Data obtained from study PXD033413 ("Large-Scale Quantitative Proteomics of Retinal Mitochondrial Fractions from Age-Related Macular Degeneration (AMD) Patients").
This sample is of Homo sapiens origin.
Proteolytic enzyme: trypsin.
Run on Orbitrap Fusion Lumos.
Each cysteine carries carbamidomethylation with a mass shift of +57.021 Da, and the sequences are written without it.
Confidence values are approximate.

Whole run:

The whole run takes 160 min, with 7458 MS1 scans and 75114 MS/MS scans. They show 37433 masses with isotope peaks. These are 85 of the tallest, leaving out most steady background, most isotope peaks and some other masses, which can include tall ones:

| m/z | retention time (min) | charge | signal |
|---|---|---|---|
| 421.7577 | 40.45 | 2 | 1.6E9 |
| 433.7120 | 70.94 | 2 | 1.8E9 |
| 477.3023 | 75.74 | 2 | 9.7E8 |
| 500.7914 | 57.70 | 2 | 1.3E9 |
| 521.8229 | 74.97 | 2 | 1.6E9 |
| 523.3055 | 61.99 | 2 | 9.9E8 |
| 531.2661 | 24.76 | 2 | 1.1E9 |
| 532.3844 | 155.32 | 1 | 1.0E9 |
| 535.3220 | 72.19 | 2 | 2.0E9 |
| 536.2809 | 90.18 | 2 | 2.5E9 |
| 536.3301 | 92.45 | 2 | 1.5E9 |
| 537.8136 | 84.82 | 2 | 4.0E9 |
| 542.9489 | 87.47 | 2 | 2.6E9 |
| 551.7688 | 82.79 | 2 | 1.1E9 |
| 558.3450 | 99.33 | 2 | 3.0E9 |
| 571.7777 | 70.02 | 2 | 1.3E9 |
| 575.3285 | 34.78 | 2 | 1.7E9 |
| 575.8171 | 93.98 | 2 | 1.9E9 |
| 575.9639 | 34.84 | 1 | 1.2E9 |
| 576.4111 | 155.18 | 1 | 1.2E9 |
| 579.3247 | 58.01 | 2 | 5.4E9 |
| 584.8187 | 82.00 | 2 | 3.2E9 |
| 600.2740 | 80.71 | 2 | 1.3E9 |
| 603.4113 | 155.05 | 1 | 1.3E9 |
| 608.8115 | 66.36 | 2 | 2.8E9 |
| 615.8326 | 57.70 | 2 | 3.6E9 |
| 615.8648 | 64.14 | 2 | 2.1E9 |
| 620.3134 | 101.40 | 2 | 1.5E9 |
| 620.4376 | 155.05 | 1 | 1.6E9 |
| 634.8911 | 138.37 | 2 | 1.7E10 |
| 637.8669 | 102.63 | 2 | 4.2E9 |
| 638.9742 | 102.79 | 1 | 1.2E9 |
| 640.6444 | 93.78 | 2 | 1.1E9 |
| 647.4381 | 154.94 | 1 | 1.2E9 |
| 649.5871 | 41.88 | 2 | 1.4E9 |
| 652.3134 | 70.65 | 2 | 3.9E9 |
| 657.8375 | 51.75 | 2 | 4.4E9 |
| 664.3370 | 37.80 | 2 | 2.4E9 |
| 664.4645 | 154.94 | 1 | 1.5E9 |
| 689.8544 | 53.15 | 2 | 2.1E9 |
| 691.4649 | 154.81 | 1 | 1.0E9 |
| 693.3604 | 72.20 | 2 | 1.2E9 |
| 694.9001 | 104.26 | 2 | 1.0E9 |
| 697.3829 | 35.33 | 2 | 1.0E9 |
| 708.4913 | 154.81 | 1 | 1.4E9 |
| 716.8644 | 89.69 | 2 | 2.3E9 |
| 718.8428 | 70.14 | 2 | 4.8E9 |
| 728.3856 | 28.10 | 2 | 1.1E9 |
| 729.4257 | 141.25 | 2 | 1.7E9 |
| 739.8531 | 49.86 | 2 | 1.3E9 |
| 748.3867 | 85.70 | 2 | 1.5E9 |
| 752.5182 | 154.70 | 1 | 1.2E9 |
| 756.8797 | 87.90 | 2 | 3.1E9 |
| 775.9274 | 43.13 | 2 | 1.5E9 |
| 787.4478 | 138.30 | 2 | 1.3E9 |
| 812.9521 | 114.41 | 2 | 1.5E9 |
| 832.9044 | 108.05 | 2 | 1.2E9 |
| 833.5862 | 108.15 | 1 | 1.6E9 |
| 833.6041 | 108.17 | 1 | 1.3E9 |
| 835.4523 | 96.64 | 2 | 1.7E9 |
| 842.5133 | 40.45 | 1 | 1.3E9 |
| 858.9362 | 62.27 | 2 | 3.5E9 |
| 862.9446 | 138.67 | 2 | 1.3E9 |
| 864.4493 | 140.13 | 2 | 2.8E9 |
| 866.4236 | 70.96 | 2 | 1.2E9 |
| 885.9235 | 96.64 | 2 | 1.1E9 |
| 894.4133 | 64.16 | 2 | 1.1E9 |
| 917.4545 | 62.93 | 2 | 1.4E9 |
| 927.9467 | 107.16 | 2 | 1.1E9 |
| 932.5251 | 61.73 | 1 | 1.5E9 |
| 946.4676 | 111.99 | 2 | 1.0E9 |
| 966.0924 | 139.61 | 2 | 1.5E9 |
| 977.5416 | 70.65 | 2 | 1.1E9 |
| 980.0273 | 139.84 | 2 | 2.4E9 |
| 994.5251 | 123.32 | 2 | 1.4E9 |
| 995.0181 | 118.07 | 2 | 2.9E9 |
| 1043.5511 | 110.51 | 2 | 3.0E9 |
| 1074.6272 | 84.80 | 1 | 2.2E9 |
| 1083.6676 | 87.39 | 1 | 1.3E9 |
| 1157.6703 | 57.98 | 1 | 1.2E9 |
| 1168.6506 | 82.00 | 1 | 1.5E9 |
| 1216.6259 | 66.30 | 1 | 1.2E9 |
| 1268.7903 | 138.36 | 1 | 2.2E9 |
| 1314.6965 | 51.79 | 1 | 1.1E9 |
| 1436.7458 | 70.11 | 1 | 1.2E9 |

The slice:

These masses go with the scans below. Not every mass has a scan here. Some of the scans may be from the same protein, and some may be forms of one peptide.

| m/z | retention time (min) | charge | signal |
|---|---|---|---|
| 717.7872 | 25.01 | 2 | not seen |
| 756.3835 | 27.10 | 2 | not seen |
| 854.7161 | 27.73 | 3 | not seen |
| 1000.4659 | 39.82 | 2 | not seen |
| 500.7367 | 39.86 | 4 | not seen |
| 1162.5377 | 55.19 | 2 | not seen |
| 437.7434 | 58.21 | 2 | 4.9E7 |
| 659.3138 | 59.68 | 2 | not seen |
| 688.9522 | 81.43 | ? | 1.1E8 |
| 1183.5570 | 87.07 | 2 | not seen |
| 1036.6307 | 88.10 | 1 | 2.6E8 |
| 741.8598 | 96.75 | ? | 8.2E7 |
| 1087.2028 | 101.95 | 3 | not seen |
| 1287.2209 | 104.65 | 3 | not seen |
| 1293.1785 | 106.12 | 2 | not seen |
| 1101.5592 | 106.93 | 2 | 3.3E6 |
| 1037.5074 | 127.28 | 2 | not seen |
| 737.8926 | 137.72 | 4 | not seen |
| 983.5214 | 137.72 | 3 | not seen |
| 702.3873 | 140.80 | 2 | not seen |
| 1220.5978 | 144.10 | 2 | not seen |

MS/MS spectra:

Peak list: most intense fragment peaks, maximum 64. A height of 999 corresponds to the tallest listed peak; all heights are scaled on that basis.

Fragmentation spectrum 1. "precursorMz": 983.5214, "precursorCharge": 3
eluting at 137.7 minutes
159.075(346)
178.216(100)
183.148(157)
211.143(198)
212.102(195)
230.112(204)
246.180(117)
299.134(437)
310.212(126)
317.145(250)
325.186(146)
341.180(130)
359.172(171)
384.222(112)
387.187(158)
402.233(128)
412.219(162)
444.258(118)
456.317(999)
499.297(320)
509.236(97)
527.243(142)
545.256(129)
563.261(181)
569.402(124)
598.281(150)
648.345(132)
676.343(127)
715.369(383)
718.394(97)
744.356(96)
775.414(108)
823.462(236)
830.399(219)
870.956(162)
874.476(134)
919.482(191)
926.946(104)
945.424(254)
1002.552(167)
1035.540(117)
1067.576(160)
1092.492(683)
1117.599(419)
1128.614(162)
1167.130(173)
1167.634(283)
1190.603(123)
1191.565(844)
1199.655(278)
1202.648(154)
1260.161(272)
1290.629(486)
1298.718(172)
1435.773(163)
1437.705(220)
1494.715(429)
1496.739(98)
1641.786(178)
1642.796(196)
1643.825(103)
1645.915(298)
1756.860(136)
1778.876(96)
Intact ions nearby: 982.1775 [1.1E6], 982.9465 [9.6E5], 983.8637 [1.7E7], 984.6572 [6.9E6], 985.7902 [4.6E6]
Top candidate: TGASIDAVTESGLTPLHVASFMGHLPIVK (prob. 99%)
From: Ankyrin-1 (ANK1, P16157)
Peak annotations:
246.180	y2
456.317	y4
569.402	y5
1128.614	y10
1199.655	y11
1298.718	y12
1435.773	y13
718.394	y13^2
1645.915	y15
823.462	y15^2
1002.552	y19^2
1117.599	y21^2
1167.130	y22^2
1202.648	y23^2
1260.161	y24^2
159.075	b2
230.112	b3
317.145	b4
545.256	b6
715.369	b8
212.102	b3-H2O
299.134	b4-H2O
412.219	b5-H2O
527.243	b6-H2O
598.281	b7-H2O
183.148	internal-PL-CO
211.143	internal-PL
310.212	internal-PIV
387.187	internal-ASID
1167.634	y22^2+i

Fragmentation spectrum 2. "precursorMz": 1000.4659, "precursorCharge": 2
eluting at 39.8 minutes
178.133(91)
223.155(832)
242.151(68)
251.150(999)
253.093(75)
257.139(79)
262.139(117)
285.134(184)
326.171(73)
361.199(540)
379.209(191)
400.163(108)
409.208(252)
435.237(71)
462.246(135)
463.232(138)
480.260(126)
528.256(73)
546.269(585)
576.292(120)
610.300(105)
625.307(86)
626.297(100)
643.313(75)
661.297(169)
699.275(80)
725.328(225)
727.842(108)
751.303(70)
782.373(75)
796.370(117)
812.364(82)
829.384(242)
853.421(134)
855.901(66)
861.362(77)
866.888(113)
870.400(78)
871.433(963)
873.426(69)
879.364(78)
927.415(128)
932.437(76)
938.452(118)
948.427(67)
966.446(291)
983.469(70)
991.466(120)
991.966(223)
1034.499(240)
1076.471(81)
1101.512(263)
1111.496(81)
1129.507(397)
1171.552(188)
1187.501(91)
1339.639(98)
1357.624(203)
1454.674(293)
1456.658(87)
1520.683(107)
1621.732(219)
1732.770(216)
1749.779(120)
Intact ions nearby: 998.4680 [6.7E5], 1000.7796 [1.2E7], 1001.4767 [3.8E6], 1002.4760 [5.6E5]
Top candidate: HLQTYGEHYPLDHFDK (prob. 99%)
From: 2-oxoisovalerate dehydrogenase subunit alpha, mitochondrial (BCKDHA, P12694)
Peak annotations:
262.139	y2
409.208	y3
546.269	y4
661.297	y5
871.433	y7
1034.499	y8
1171.552	y9
1357.624	y11
1520.683	y12
1621.732	y13
1749.779	y14
251.150	b2
379.209	b3
480.260	b4
643.313	b5
829.384	b7
966.446	b8
1129.507	b9
1339.639	b11
1454.674	b12
727.842	b12^2
796.370	b13^2
927.415	b15^2
528.256	y4-H2O
853.421	y7-H2O
1732.770	y14-NH3
866.888	y14-NH3^2
361.199	b3-H2O
462.246	b4-H2O
463.232	b4-NH3
625.307	b5-H2O
626.297	b5-NH3
812.364	b7-NH3
948.427	b8-H2O
1111.496	b9-H2O
223.155	a2
938.452	a8
1101.512	a9
991.466	prec-H2O^2
991.966	prec-NH3^2
242.151	internal-LQ
253.093	internal-DH
257.139	internal-HF-CO
285.134	internal-HF
326.171	internal-PLD
400.163	internal-DHF
610.300	internal-PLDHF
725.328	internal-PLDHFD

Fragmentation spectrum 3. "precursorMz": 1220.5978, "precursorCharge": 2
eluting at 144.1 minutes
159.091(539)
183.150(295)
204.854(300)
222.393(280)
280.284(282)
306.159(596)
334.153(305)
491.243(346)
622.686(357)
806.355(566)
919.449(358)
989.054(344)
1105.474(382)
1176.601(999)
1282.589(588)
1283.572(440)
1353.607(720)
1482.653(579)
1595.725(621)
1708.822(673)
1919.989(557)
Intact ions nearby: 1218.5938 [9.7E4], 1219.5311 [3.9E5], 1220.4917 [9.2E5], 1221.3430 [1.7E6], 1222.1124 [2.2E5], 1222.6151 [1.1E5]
Top candidate: WFSTPLLLEASEFLAEDSQEK (prob. 90%)
From: UDP-glucose:glycoprotein glucosyltransferase 1 (UGGT1, Q9NYU2)
Peak annotations:
491.243	y4
806.355	y7
919.449	y8
1282.589	y11
1353.607	y12
1482.653	y13
1595.725	y14
1708.822	y15
334.153	b2
306.159	a2
159.091	Imm-W

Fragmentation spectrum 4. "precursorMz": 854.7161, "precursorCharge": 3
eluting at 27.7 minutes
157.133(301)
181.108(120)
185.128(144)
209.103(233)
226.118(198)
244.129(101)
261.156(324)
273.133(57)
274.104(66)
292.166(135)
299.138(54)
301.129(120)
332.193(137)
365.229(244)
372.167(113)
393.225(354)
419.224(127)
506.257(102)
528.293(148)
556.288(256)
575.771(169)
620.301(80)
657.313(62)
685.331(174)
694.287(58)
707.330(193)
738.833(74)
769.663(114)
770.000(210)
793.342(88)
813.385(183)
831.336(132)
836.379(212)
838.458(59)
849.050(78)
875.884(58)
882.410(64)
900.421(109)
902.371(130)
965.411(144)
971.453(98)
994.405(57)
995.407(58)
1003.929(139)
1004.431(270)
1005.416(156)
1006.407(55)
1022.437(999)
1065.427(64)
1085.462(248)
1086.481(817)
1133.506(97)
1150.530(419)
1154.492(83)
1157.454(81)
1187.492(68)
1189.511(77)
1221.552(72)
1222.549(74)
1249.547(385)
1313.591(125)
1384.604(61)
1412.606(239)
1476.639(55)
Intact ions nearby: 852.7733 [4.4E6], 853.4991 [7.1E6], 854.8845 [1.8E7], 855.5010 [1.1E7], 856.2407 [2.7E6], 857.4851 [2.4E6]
Top candidate: AIAHYEQSADYYKGEESNSSANK (prob. 99%)
From: Alpha-soluble NSF attachment protein (NAPA, P54920) (or a close relative)
Peak annotations:
261.156	y2
332.193	y3
419.224	y4
506.257	y5
620.301	y6
707.330	y7
836.379	y8
965.411	y9
1022.437	y10
1150.530	y11
575.771	y11^2
1313.591	y12
738.833	y13^2
1003.929	y18^2
1085.462	y19^2
769.663	y20^3
1189.511	y21^2
793.342	y21^3
185.128	b2
393.225	b4
556.288	b5
685.331	b6
813.385	b7
900.421	b8
971.453	b9
1086.481	b10
1249.547	b11
1412.606	b12
244.129	y2-NH3
1004.431	y10-H2O
1005.416	y10-NH3
1133.506	y11-NH3
995.407	y18-NH3^2
882.410	b8-H2O
157.133	a2
365.229	a4
528.293	a5
1221.552	a11
849.050	prec-NH3^3
181.108	internal-AH-CO
209.103	internal-AH
273.133	internal-HY-CO
274.104	internal-SAD
292.166	internal-YK
301.129	internal-HY
372.167	internal-AHY
770.000	y20^3+i
1222.549	a11+i

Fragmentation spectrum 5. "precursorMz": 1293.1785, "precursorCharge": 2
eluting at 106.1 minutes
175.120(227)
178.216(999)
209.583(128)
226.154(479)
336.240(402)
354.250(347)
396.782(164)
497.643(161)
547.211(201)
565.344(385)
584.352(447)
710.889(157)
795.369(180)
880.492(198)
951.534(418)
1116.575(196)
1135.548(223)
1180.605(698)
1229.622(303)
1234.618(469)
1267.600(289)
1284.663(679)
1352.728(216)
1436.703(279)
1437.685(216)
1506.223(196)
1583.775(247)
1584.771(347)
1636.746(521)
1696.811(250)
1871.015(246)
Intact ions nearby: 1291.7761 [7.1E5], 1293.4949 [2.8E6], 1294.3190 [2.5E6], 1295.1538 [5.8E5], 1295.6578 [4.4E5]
Top candidate: KPKPNPNLLFSDVYQEMPAQLR (prob. 80%) / PKKPNPNLLFSDVYQEMPAQLR (prob. 10%)
Two adjacent residues could be the other way round.
From: 2-oxoisovalerate dehydrogenase subunit alpha, mitochondrial (BCKDHA, P12694), if the peptide is right
Peak annotations, assuming the first:
175.120	y1
584.352	y5
1135.548	y9
1234.618	y10
1436.703	y12
1583.775	y13
1696.811	y14
1116.575	y19^2
1180.605	y20^2
226.154	b2
354.250	b3
565.344	b5
336.240	b3-H2O
1284.663	prec-NH3^2
1584.771	y13+i

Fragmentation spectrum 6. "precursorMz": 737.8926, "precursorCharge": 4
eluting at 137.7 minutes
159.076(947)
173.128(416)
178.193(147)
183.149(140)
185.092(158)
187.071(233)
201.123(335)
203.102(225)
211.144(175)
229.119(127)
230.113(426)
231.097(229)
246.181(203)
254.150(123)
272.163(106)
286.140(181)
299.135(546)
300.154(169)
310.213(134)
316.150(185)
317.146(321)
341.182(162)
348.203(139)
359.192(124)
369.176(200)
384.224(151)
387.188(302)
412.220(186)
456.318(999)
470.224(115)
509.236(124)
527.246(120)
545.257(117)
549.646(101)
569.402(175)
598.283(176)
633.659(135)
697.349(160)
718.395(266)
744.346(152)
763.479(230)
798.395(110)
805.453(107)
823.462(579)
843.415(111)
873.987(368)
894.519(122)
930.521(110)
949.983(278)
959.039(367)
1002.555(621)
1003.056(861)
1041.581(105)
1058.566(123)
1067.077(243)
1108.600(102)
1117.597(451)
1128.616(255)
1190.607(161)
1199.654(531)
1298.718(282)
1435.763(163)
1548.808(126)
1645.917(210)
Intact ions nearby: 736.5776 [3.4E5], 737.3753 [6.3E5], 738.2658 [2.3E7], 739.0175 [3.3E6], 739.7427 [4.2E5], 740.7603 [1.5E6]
Same neutral mass as scan 1, at another charge and at about the same time. Recurring here: scan 1's y11, y12, y13, y13^2, y15, y15^2, y19^2 and y21^2.
Top candidate: TGASIDAVTESGLTPLHVASFMGHLPIVK (prob. 99%)
From: Ankyrin-1 (ANK1, P16157)
Peak annotations:
246.181	y2
456.318	y4
569.402	y5
763.479	y7
894.519	y8
1041.581	y9
1128.616	y10
1199.654	y11
1298.718	y12
1435.763	y13
718.395	y13^2
1645.917	y15
823.462	y15^2
873.987	y16^2
930.521	y17^2
959.039	y18^2
1002.555	y19^2
1067.077	y20^2
1117.597	y21^2
159.076	b2
230.113	b3
317.146	b4
545.257	b6
1058.566	y20-NH3^2
1108.600	y21-H2O^2
299.135	b4-H2O
412.220	b5-H2O
527.246	b6-H2O
598.283	b7-H2O
697.349	b8-H2O
798.395	b9-H2O
173.128	internal-SI-CO
183.149	internal-PL-CO
187.071	internal-DA
201.123	internal-SI
203.102	internal-TE-CO
211.144	internal-PL
229.119	internal-ID
231.097	internal-TE
286.140	internal-DAV
300.154	internal-IDA
310.213	internal-PIV
316.150	internal-SID
348.203	internal-PLH
359.192	internal-SGLT
387.188	internal-ASID
1003.056	y19^2+i

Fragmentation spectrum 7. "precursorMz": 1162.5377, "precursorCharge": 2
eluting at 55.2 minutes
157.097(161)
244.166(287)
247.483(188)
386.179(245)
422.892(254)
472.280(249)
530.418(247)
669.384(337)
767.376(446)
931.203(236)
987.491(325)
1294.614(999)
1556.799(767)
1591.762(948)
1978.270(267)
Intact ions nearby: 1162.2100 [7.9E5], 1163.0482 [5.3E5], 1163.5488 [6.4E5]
Top candidate: SSSPSEGTPTVGSYGCTPQSLPK (prob. 60%)
From: La-related protein 1 (LARP1, Q6PKG0), if the peptide is right
Peak annotations:
244.166	y2
669.384	y6
987.491	y9
1294.614	y12
1591.762	y15
157.097	internal-VG

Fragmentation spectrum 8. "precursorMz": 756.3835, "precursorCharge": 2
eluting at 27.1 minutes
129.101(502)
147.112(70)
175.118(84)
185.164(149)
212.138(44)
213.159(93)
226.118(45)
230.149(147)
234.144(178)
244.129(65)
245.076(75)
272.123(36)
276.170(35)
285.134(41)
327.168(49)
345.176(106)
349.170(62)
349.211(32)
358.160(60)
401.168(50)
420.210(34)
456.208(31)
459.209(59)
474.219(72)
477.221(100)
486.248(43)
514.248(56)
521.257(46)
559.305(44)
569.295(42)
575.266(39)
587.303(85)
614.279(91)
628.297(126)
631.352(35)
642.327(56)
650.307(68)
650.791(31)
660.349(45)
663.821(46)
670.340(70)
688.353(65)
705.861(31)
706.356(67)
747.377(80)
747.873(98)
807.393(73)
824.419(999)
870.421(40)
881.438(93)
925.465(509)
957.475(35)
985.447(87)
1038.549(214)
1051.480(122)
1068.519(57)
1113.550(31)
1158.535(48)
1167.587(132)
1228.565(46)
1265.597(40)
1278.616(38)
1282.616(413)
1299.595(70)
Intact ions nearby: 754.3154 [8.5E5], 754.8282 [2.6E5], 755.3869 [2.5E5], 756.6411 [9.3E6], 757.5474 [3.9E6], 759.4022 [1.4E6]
Top candidate: TKDELTPLHCAAR (prob. 99%)
From: Ankyrin-1 (ANK1, P16157)
Peak annotations:
175.118	y1
477.221	y4
614.279	y5
824.419	y7
925.465	y8
1038.549	y9
1167.587	y10
1282.616	y11
705.861	y12^2
230.149	b2
345.176	b3
474.219	b4
587.303	b5
688.353	b6
459.209	y4-H2O
807.393	y7-NH3
1265.597	y11-NH3
212.138	b2-H2O
327.168	b3-H2O
456.208	b4-H2O
569.295	b5-H2O
670.340	b6-H2O
559.305	a5
747.377	prec-H2O^2
747.873	prec-NH3^2
244.129	internal-KD
245.076	internal-DE
358.160	internal-DEL
650.307	internal-PLHCAA

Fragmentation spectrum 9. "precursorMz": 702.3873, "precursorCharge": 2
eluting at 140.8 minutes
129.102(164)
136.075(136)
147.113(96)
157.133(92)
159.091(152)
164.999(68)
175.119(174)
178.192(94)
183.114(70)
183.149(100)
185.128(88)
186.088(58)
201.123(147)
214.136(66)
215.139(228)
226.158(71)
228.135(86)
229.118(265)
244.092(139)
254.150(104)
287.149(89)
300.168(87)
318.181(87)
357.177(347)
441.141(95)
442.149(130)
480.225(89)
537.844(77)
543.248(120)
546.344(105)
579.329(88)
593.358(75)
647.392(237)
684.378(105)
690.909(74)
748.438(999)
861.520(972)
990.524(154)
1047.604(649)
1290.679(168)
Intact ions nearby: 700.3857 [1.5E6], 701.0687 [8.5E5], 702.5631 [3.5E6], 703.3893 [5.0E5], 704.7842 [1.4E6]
Top candidate: not identified

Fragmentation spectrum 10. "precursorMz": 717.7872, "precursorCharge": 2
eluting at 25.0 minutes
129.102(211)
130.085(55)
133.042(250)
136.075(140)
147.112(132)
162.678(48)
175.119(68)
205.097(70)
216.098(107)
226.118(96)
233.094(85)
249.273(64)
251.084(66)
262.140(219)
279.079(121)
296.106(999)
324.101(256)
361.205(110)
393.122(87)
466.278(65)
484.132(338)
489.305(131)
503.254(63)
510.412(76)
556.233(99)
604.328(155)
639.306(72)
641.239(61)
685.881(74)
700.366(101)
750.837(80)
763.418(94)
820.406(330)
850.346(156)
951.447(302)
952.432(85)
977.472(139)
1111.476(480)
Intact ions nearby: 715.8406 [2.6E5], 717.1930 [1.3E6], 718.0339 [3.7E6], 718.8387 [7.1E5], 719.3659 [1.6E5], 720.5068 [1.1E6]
Top candidate: CYCMTDDKVDK (prob. 99%)
From: Ankyrin-1 (ANK1, P16157)
Peak annotations:
147.112	y1
262.140	y2
361.205	y3
489.305	y4
604.328	y5
820.406	y7
951.447	y8
1111.476	y9
324.101	b2
484.132	b3
129.102	y1-H2O
130.085	y1-NH3
133.042	a1
296.106	a2
233.094	internal-MT
136.075	Imm-Y

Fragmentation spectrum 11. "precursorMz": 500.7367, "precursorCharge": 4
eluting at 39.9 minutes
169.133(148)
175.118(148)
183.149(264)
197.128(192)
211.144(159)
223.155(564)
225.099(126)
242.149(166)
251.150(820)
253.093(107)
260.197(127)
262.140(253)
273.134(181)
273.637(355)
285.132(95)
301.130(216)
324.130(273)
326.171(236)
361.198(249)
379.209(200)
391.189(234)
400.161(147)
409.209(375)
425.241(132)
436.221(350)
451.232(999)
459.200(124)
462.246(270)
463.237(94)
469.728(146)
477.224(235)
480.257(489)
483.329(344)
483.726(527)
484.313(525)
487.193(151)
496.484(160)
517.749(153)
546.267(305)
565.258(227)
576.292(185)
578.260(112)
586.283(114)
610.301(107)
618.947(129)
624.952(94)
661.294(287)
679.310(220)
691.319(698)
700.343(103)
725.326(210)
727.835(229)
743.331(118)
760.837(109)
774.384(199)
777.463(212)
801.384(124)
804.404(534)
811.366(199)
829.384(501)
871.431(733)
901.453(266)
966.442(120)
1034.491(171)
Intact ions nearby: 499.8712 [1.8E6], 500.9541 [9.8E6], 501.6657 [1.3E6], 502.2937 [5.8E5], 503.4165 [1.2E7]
The same neutral mass as scan 2, in a different charge state and at about the same time. Recurring here: scan 2's b8, b12^2, y2, y3, y4, y5, y7 and y8.
Top candidate: HLQTYGEHYPLDHFDK (prob. 99%)
From: 2-oxoisovalerate dehydrogenase subunit alpha, mitochondrial (BCKDHA, P12694)
Peak annotations:
262.140	y2
409.209	y3
546.267	y4
273.637	y4^2
661.294	y5
774.384	y6
871.431	y7
436.221	y7^2
1034.491	y8
517.749	y8^2
586.283	y9^2
391.189	y9^3
679.310	y11^2
760.837	y12^2
811.366	y13^2
251.150	b2
379.209	b3
480.257	b4
700.343	b6
829.384	b7
966.442	b8
483.726	b8^2
565.258	b9^2
727.835	b12^2
361.198	b3-H2O
462.246	b4-H2O
223.155	a2
801.384	a7
496.484	prec-NH3^4
183.149	internal-PL-CO
211.144	internal-PL
225.099	internal-DH-CO
242.149	internal-LQ
253.093	internal-DH
273.134	internal-HY-CO
285.132	internal-HF
301.130	internal-HY
324.130	internal-GEH
326.171	internal-PLD
400.161	internal-DHF
487.193	internal-YGEH
610.301	internal-PLDHF
725.326	internal-PLDHFD
Probably mixed in: VPLDVACAR, charge 2, m/z 500.76; its peaks: y1 175.118, b2 197.128, b4 425.241, y4 477.224, y5 576.292, y6 691.319, y7 804.404, y8 901.453

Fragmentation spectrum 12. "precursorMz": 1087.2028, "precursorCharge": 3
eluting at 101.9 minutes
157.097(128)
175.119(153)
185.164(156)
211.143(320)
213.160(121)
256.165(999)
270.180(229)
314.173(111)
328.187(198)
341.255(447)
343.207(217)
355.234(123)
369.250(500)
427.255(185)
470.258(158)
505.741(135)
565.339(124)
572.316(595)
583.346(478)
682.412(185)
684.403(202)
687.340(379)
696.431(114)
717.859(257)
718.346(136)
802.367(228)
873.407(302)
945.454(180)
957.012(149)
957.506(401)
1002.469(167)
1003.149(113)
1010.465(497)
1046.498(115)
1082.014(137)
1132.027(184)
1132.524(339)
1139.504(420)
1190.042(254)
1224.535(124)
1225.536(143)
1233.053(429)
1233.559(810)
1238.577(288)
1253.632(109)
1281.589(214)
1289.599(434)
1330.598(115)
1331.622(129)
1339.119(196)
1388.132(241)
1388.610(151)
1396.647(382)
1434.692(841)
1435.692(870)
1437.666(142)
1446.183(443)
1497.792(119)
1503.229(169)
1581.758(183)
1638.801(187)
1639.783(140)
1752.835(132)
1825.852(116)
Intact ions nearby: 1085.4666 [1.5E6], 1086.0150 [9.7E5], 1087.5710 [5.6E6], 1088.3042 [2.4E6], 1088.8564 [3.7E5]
Top candidate: VGVIVDVLSDTASNHNGFPVVEHADDTQPAR (prob. 99%)
From: H(+)/Cl(-) exchange transporter 7 (CLCN7, P51798)
Peak annotations:
175.119	y1
343.207	y3
572.316	y5
687.340	y6
802.367	y7
873.407	y8
1010.465	y9
505.741	y9^2
1139.504	y10
1238.577	y11
1434.692	y13
717.859	y13^2
1581.758	y14
1638.801	y15
1752.835	y16
945.454	y17^2
1002.469	y18^2
1132.027	y21^2
1233.053	y23^2
1289.599	y24^2
1339.119	y25^2
1396.647	y26^2
1446.183	y27^2
157.097	b2
256.165	b3
369.250	b4
583.346	b6
682.412	b7
1224.535	y23-NH3^2
1388.132	y26-NH3^2
1437.666	y27-NH3^2
565.339	b6-H2O
341.255	a4
185.164	internal-VI-CO
213.160	internal-VI
270.180	internal-GVI
314.173	internal-VDV
328.187	internal-IVD
427.255	internal-VIVD
1132.524	y21^2+i
1233.559	y23^2+i
1435.692	y13+i

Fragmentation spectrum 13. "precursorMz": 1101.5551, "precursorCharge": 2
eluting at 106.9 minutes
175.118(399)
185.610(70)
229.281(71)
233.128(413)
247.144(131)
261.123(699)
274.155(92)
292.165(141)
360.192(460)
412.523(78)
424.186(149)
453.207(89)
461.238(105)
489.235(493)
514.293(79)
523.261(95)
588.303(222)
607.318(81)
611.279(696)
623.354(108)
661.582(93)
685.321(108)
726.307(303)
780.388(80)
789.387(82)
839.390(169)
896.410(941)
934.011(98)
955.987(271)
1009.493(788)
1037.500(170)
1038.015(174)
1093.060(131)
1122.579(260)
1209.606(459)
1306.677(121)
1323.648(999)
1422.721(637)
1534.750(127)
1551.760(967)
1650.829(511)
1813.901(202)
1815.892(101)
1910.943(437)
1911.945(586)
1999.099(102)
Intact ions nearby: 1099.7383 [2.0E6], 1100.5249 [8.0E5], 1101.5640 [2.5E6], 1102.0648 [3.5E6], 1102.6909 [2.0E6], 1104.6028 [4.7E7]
Top candidate: KYPYVEVNSILGIDSAYDR (prob. 99%)
From: UDP-glucose:glycoprotein glucosyltransferase 1 (UGGT1, Q9NYU2)
Peak annotations:
175.118	y1
453.207	y3
611.279	y5
726.307	y6
839.390	y7
896.410	y8
1009.493	y9
1122.579	y10
1209.606	y11
1323.648	y12
1422.721	y13
1551.760	y14
1650.829	y15
1813.901	y16
1910.943	y17
955.987	y17^2
1037.500	y18^2
292.165	b2
780.388	b6
1534.750	y14-NH3
274.155	b2-H2O
588.303	b10-H2O^2
233.128	internal-YP-CO
261.123	internal-YP
360.192	internal-PYV
424.186	internal-YPY
489.235	internal-PYVE
1911.945	y17+i

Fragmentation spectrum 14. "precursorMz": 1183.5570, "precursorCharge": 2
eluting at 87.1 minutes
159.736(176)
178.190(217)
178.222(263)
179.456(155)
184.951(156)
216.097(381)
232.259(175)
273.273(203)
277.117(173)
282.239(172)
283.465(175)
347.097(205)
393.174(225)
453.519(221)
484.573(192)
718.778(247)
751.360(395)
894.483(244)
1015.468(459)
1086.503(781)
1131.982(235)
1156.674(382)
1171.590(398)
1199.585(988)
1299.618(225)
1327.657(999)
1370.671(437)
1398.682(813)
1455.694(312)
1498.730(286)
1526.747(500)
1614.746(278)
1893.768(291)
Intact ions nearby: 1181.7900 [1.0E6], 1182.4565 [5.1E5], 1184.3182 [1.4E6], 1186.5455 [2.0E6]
Top candidate: LSELDDRADALQAGASQFETSAA (prob. 90%)
From: Vesicle-associated membrane protein 2 (VAMP2, P63027) (or a close relative)
Peak annotations:
1015.468	b9
1086.503	b10
1199.585	b11
1327.657	b12
1398.682	b13
1455.694	b14
1526.747	b15
1171.590	a11
216.097	internal-SQ
277.117	internal-FE

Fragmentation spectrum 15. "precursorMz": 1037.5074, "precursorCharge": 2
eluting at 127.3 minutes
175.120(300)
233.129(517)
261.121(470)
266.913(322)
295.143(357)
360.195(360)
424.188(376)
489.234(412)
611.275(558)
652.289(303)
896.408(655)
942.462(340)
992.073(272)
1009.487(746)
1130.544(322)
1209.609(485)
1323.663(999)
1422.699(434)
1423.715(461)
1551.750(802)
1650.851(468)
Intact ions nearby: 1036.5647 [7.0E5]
Compared with scan 13, the neutral mass is about 128.10 Da lighter. Shared peaks include scan 13's y5, y8, y9, y11, y12, y13, y14 and y15. Moved by the same mass: that scan's b6 to 652.289 (b5 here).
Top candidate: YPYVEVNSILGIDSAYDR (prob. 99%)
From: UDP-glucose:glycoprotein glucosyltransferase 1 (UGGT1, Q9NYU2)
Peak annotations:
175.120	y1
611.275	y5
896.408	y8
1009.487	y9
1209.609	y11
1323.663	y12
1422.699	y13
1551.750	y14
1650.851	y15
261.121	b2
424.188	b3
652.289	b5
233.129	a2
489.234	internal-PYVE

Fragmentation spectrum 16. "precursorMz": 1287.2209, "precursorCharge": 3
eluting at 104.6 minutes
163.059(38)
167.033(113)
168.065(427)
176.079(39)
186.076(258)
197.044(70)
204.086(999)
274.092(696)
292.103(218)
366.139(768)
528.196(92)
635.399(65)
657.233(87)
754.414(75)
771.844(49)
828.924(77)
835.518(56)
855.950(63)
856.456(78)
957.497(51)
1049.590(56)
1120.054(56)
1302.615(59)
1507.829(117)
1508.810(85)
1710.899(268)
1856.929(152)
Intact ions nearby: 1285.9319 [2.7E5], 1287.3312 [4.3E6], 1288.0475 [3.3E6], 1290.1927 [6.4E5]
Top candidate: NGSSIVDLSPLIHR plus an N-glycan near 2352 Da; its composition is open (prob. 90%)
From: Cation-independent mannose-6-phosphate receptor (IGF2R, P11717)
Peak annotations:
635.399	y5
835.518	y7
1049.590	y9
168.065	HexNAc-2H2O
186.076	HexNAc-H2O
204.086	HexNAc
274.092	NeuAc-H2O
292.103	NeuAc
366.139	HexHexNAc
528.196	Hex2HexNAc
657.233	HexHexNAcNeuAc
754.414	Y0^2
855.950	Y1^2
957.497	Y2^2
1507.829	Y0
1710.899	Y1
1856.929	Y1+Fuc
856.456	Y1^2+i

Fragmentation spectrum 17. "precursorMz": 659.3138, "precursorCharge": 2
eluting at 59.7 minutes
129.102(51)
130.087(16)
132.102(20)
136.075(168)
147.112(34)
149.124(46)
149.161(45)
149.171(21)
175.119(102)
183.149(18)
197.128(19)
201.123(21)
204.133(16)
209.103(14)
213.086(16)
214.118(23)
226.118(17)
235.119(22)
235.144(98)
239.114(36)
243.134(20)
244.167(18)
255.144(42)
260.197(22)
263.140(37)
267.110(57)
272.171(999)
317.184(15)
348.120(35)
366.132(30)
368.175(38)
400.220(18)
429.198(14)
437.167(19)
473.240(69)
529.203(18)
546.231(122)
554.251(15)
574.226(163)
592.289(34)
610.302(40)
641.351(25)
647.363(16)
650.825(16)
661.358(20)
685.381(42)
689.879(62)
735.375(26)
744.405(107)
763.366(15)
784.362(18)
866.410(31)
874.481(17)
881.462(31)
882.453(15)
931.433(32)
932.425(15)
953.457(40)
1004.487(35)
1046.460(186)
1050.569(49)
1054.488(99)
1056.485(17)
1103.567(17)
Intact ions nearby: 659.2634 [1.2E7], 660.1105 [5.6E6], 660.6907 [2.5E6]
Top candidate: DSYAHPLFDPR (prob. 99%)
From: Rod outer segment membrane protein 1 (ROM1, Q03395)
Peak annotations:
175.119	y1
272.171	y2
744.405	y6
881.462	y7
366.132	b3
437.167	b4
574.226	b5
784.362	b7
931.433	b8
1046.460	b9
255.144	y2-NH3
348.120	b3-H2O
546.231	a5
209.103	internal-AH
213.086	internal-DP
235.119	internal-HP
473.240	internal-PLFD
136.075	Imm-Y

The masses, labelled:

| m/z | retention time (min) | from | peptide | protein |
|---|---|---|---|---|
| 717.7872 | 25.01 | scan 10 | CYCMTDDKVDK | ANK1 |
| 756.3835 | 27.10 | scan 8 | TKDELTPLHCAAR | ANK1 |
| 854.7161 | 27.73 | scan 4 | AIAHYEQSADYYKGEESNSSANK | NAPA (or a close relative) |
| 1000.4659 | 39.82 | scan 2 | HLQTYGEHYPLDHFDK | BCKDHA |
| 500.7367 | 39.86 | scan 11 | HLQTYGEHYPLDHFDK | BCKDHA |
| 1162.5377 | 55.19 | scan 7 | SSSPSEGTPTVGSYGCTPQSLPK (uncertain) | LARP1, if the peptide is right |
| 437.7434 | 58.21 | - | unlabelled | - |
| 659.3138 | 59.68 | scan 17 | DSYAHPLFDPR | ROM1 |
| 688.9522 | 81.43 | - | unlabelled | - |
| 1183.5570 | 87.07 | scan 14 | LSELDDRADALQAGASQFETSAA | VAMP2 (or a close relative) |
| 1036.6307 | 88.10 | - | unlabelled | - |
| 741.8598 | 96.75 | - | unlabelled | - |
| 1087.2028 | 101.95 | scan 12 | VGVIVDVLSDTASNHNGFPVVEHADDTQPAR | CLCN7 |
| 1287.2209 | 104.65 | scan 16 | NGSSIVDLSPLIHR, glycosylated (about 2352 Da of glycan, composition uncertain) | IGF2R |
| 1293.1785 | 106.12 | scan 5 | KPKPNPNLLFSDVYQEMPAQLR (uncertain) | BCKDHA, if the peptide is right |
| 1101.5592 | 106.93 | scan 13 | KYPYVEVNSILGIDSAYDR | UGGT1 |
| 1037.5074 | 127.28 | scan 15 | YPYVEVNSILGIDSAYDR | UGGT1 |
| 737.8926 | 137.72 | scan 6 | TGASIDAVTESGLTPLHVASFMGHLPIVK | ANK1 |
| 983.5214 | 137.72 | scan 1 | TGASIDAVTESGLTPLHVASFMGHLPIVK | ANK1 |
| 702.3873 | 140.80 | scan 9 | unlabelled | - |
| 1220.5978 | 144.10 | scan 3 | WFSTPLLLEASEFLAEDSQEK | UGGT1 |

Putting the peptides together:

- Scans 1, 6, 8 and 10: 3 peptides of Ankyrin-1 (ANK1, P16157). These scans cover residues 269-281, 393-421 and 1258-1268 of its 1881 residues.
- Scans 3, 13 and 15: 3 peptides of UDP-glucose:glycoprotein glucosyltransferase 1 (UGGT1, Q9NYU2). These scans cover residues 55-75 and 596-614 of its 1555 residues.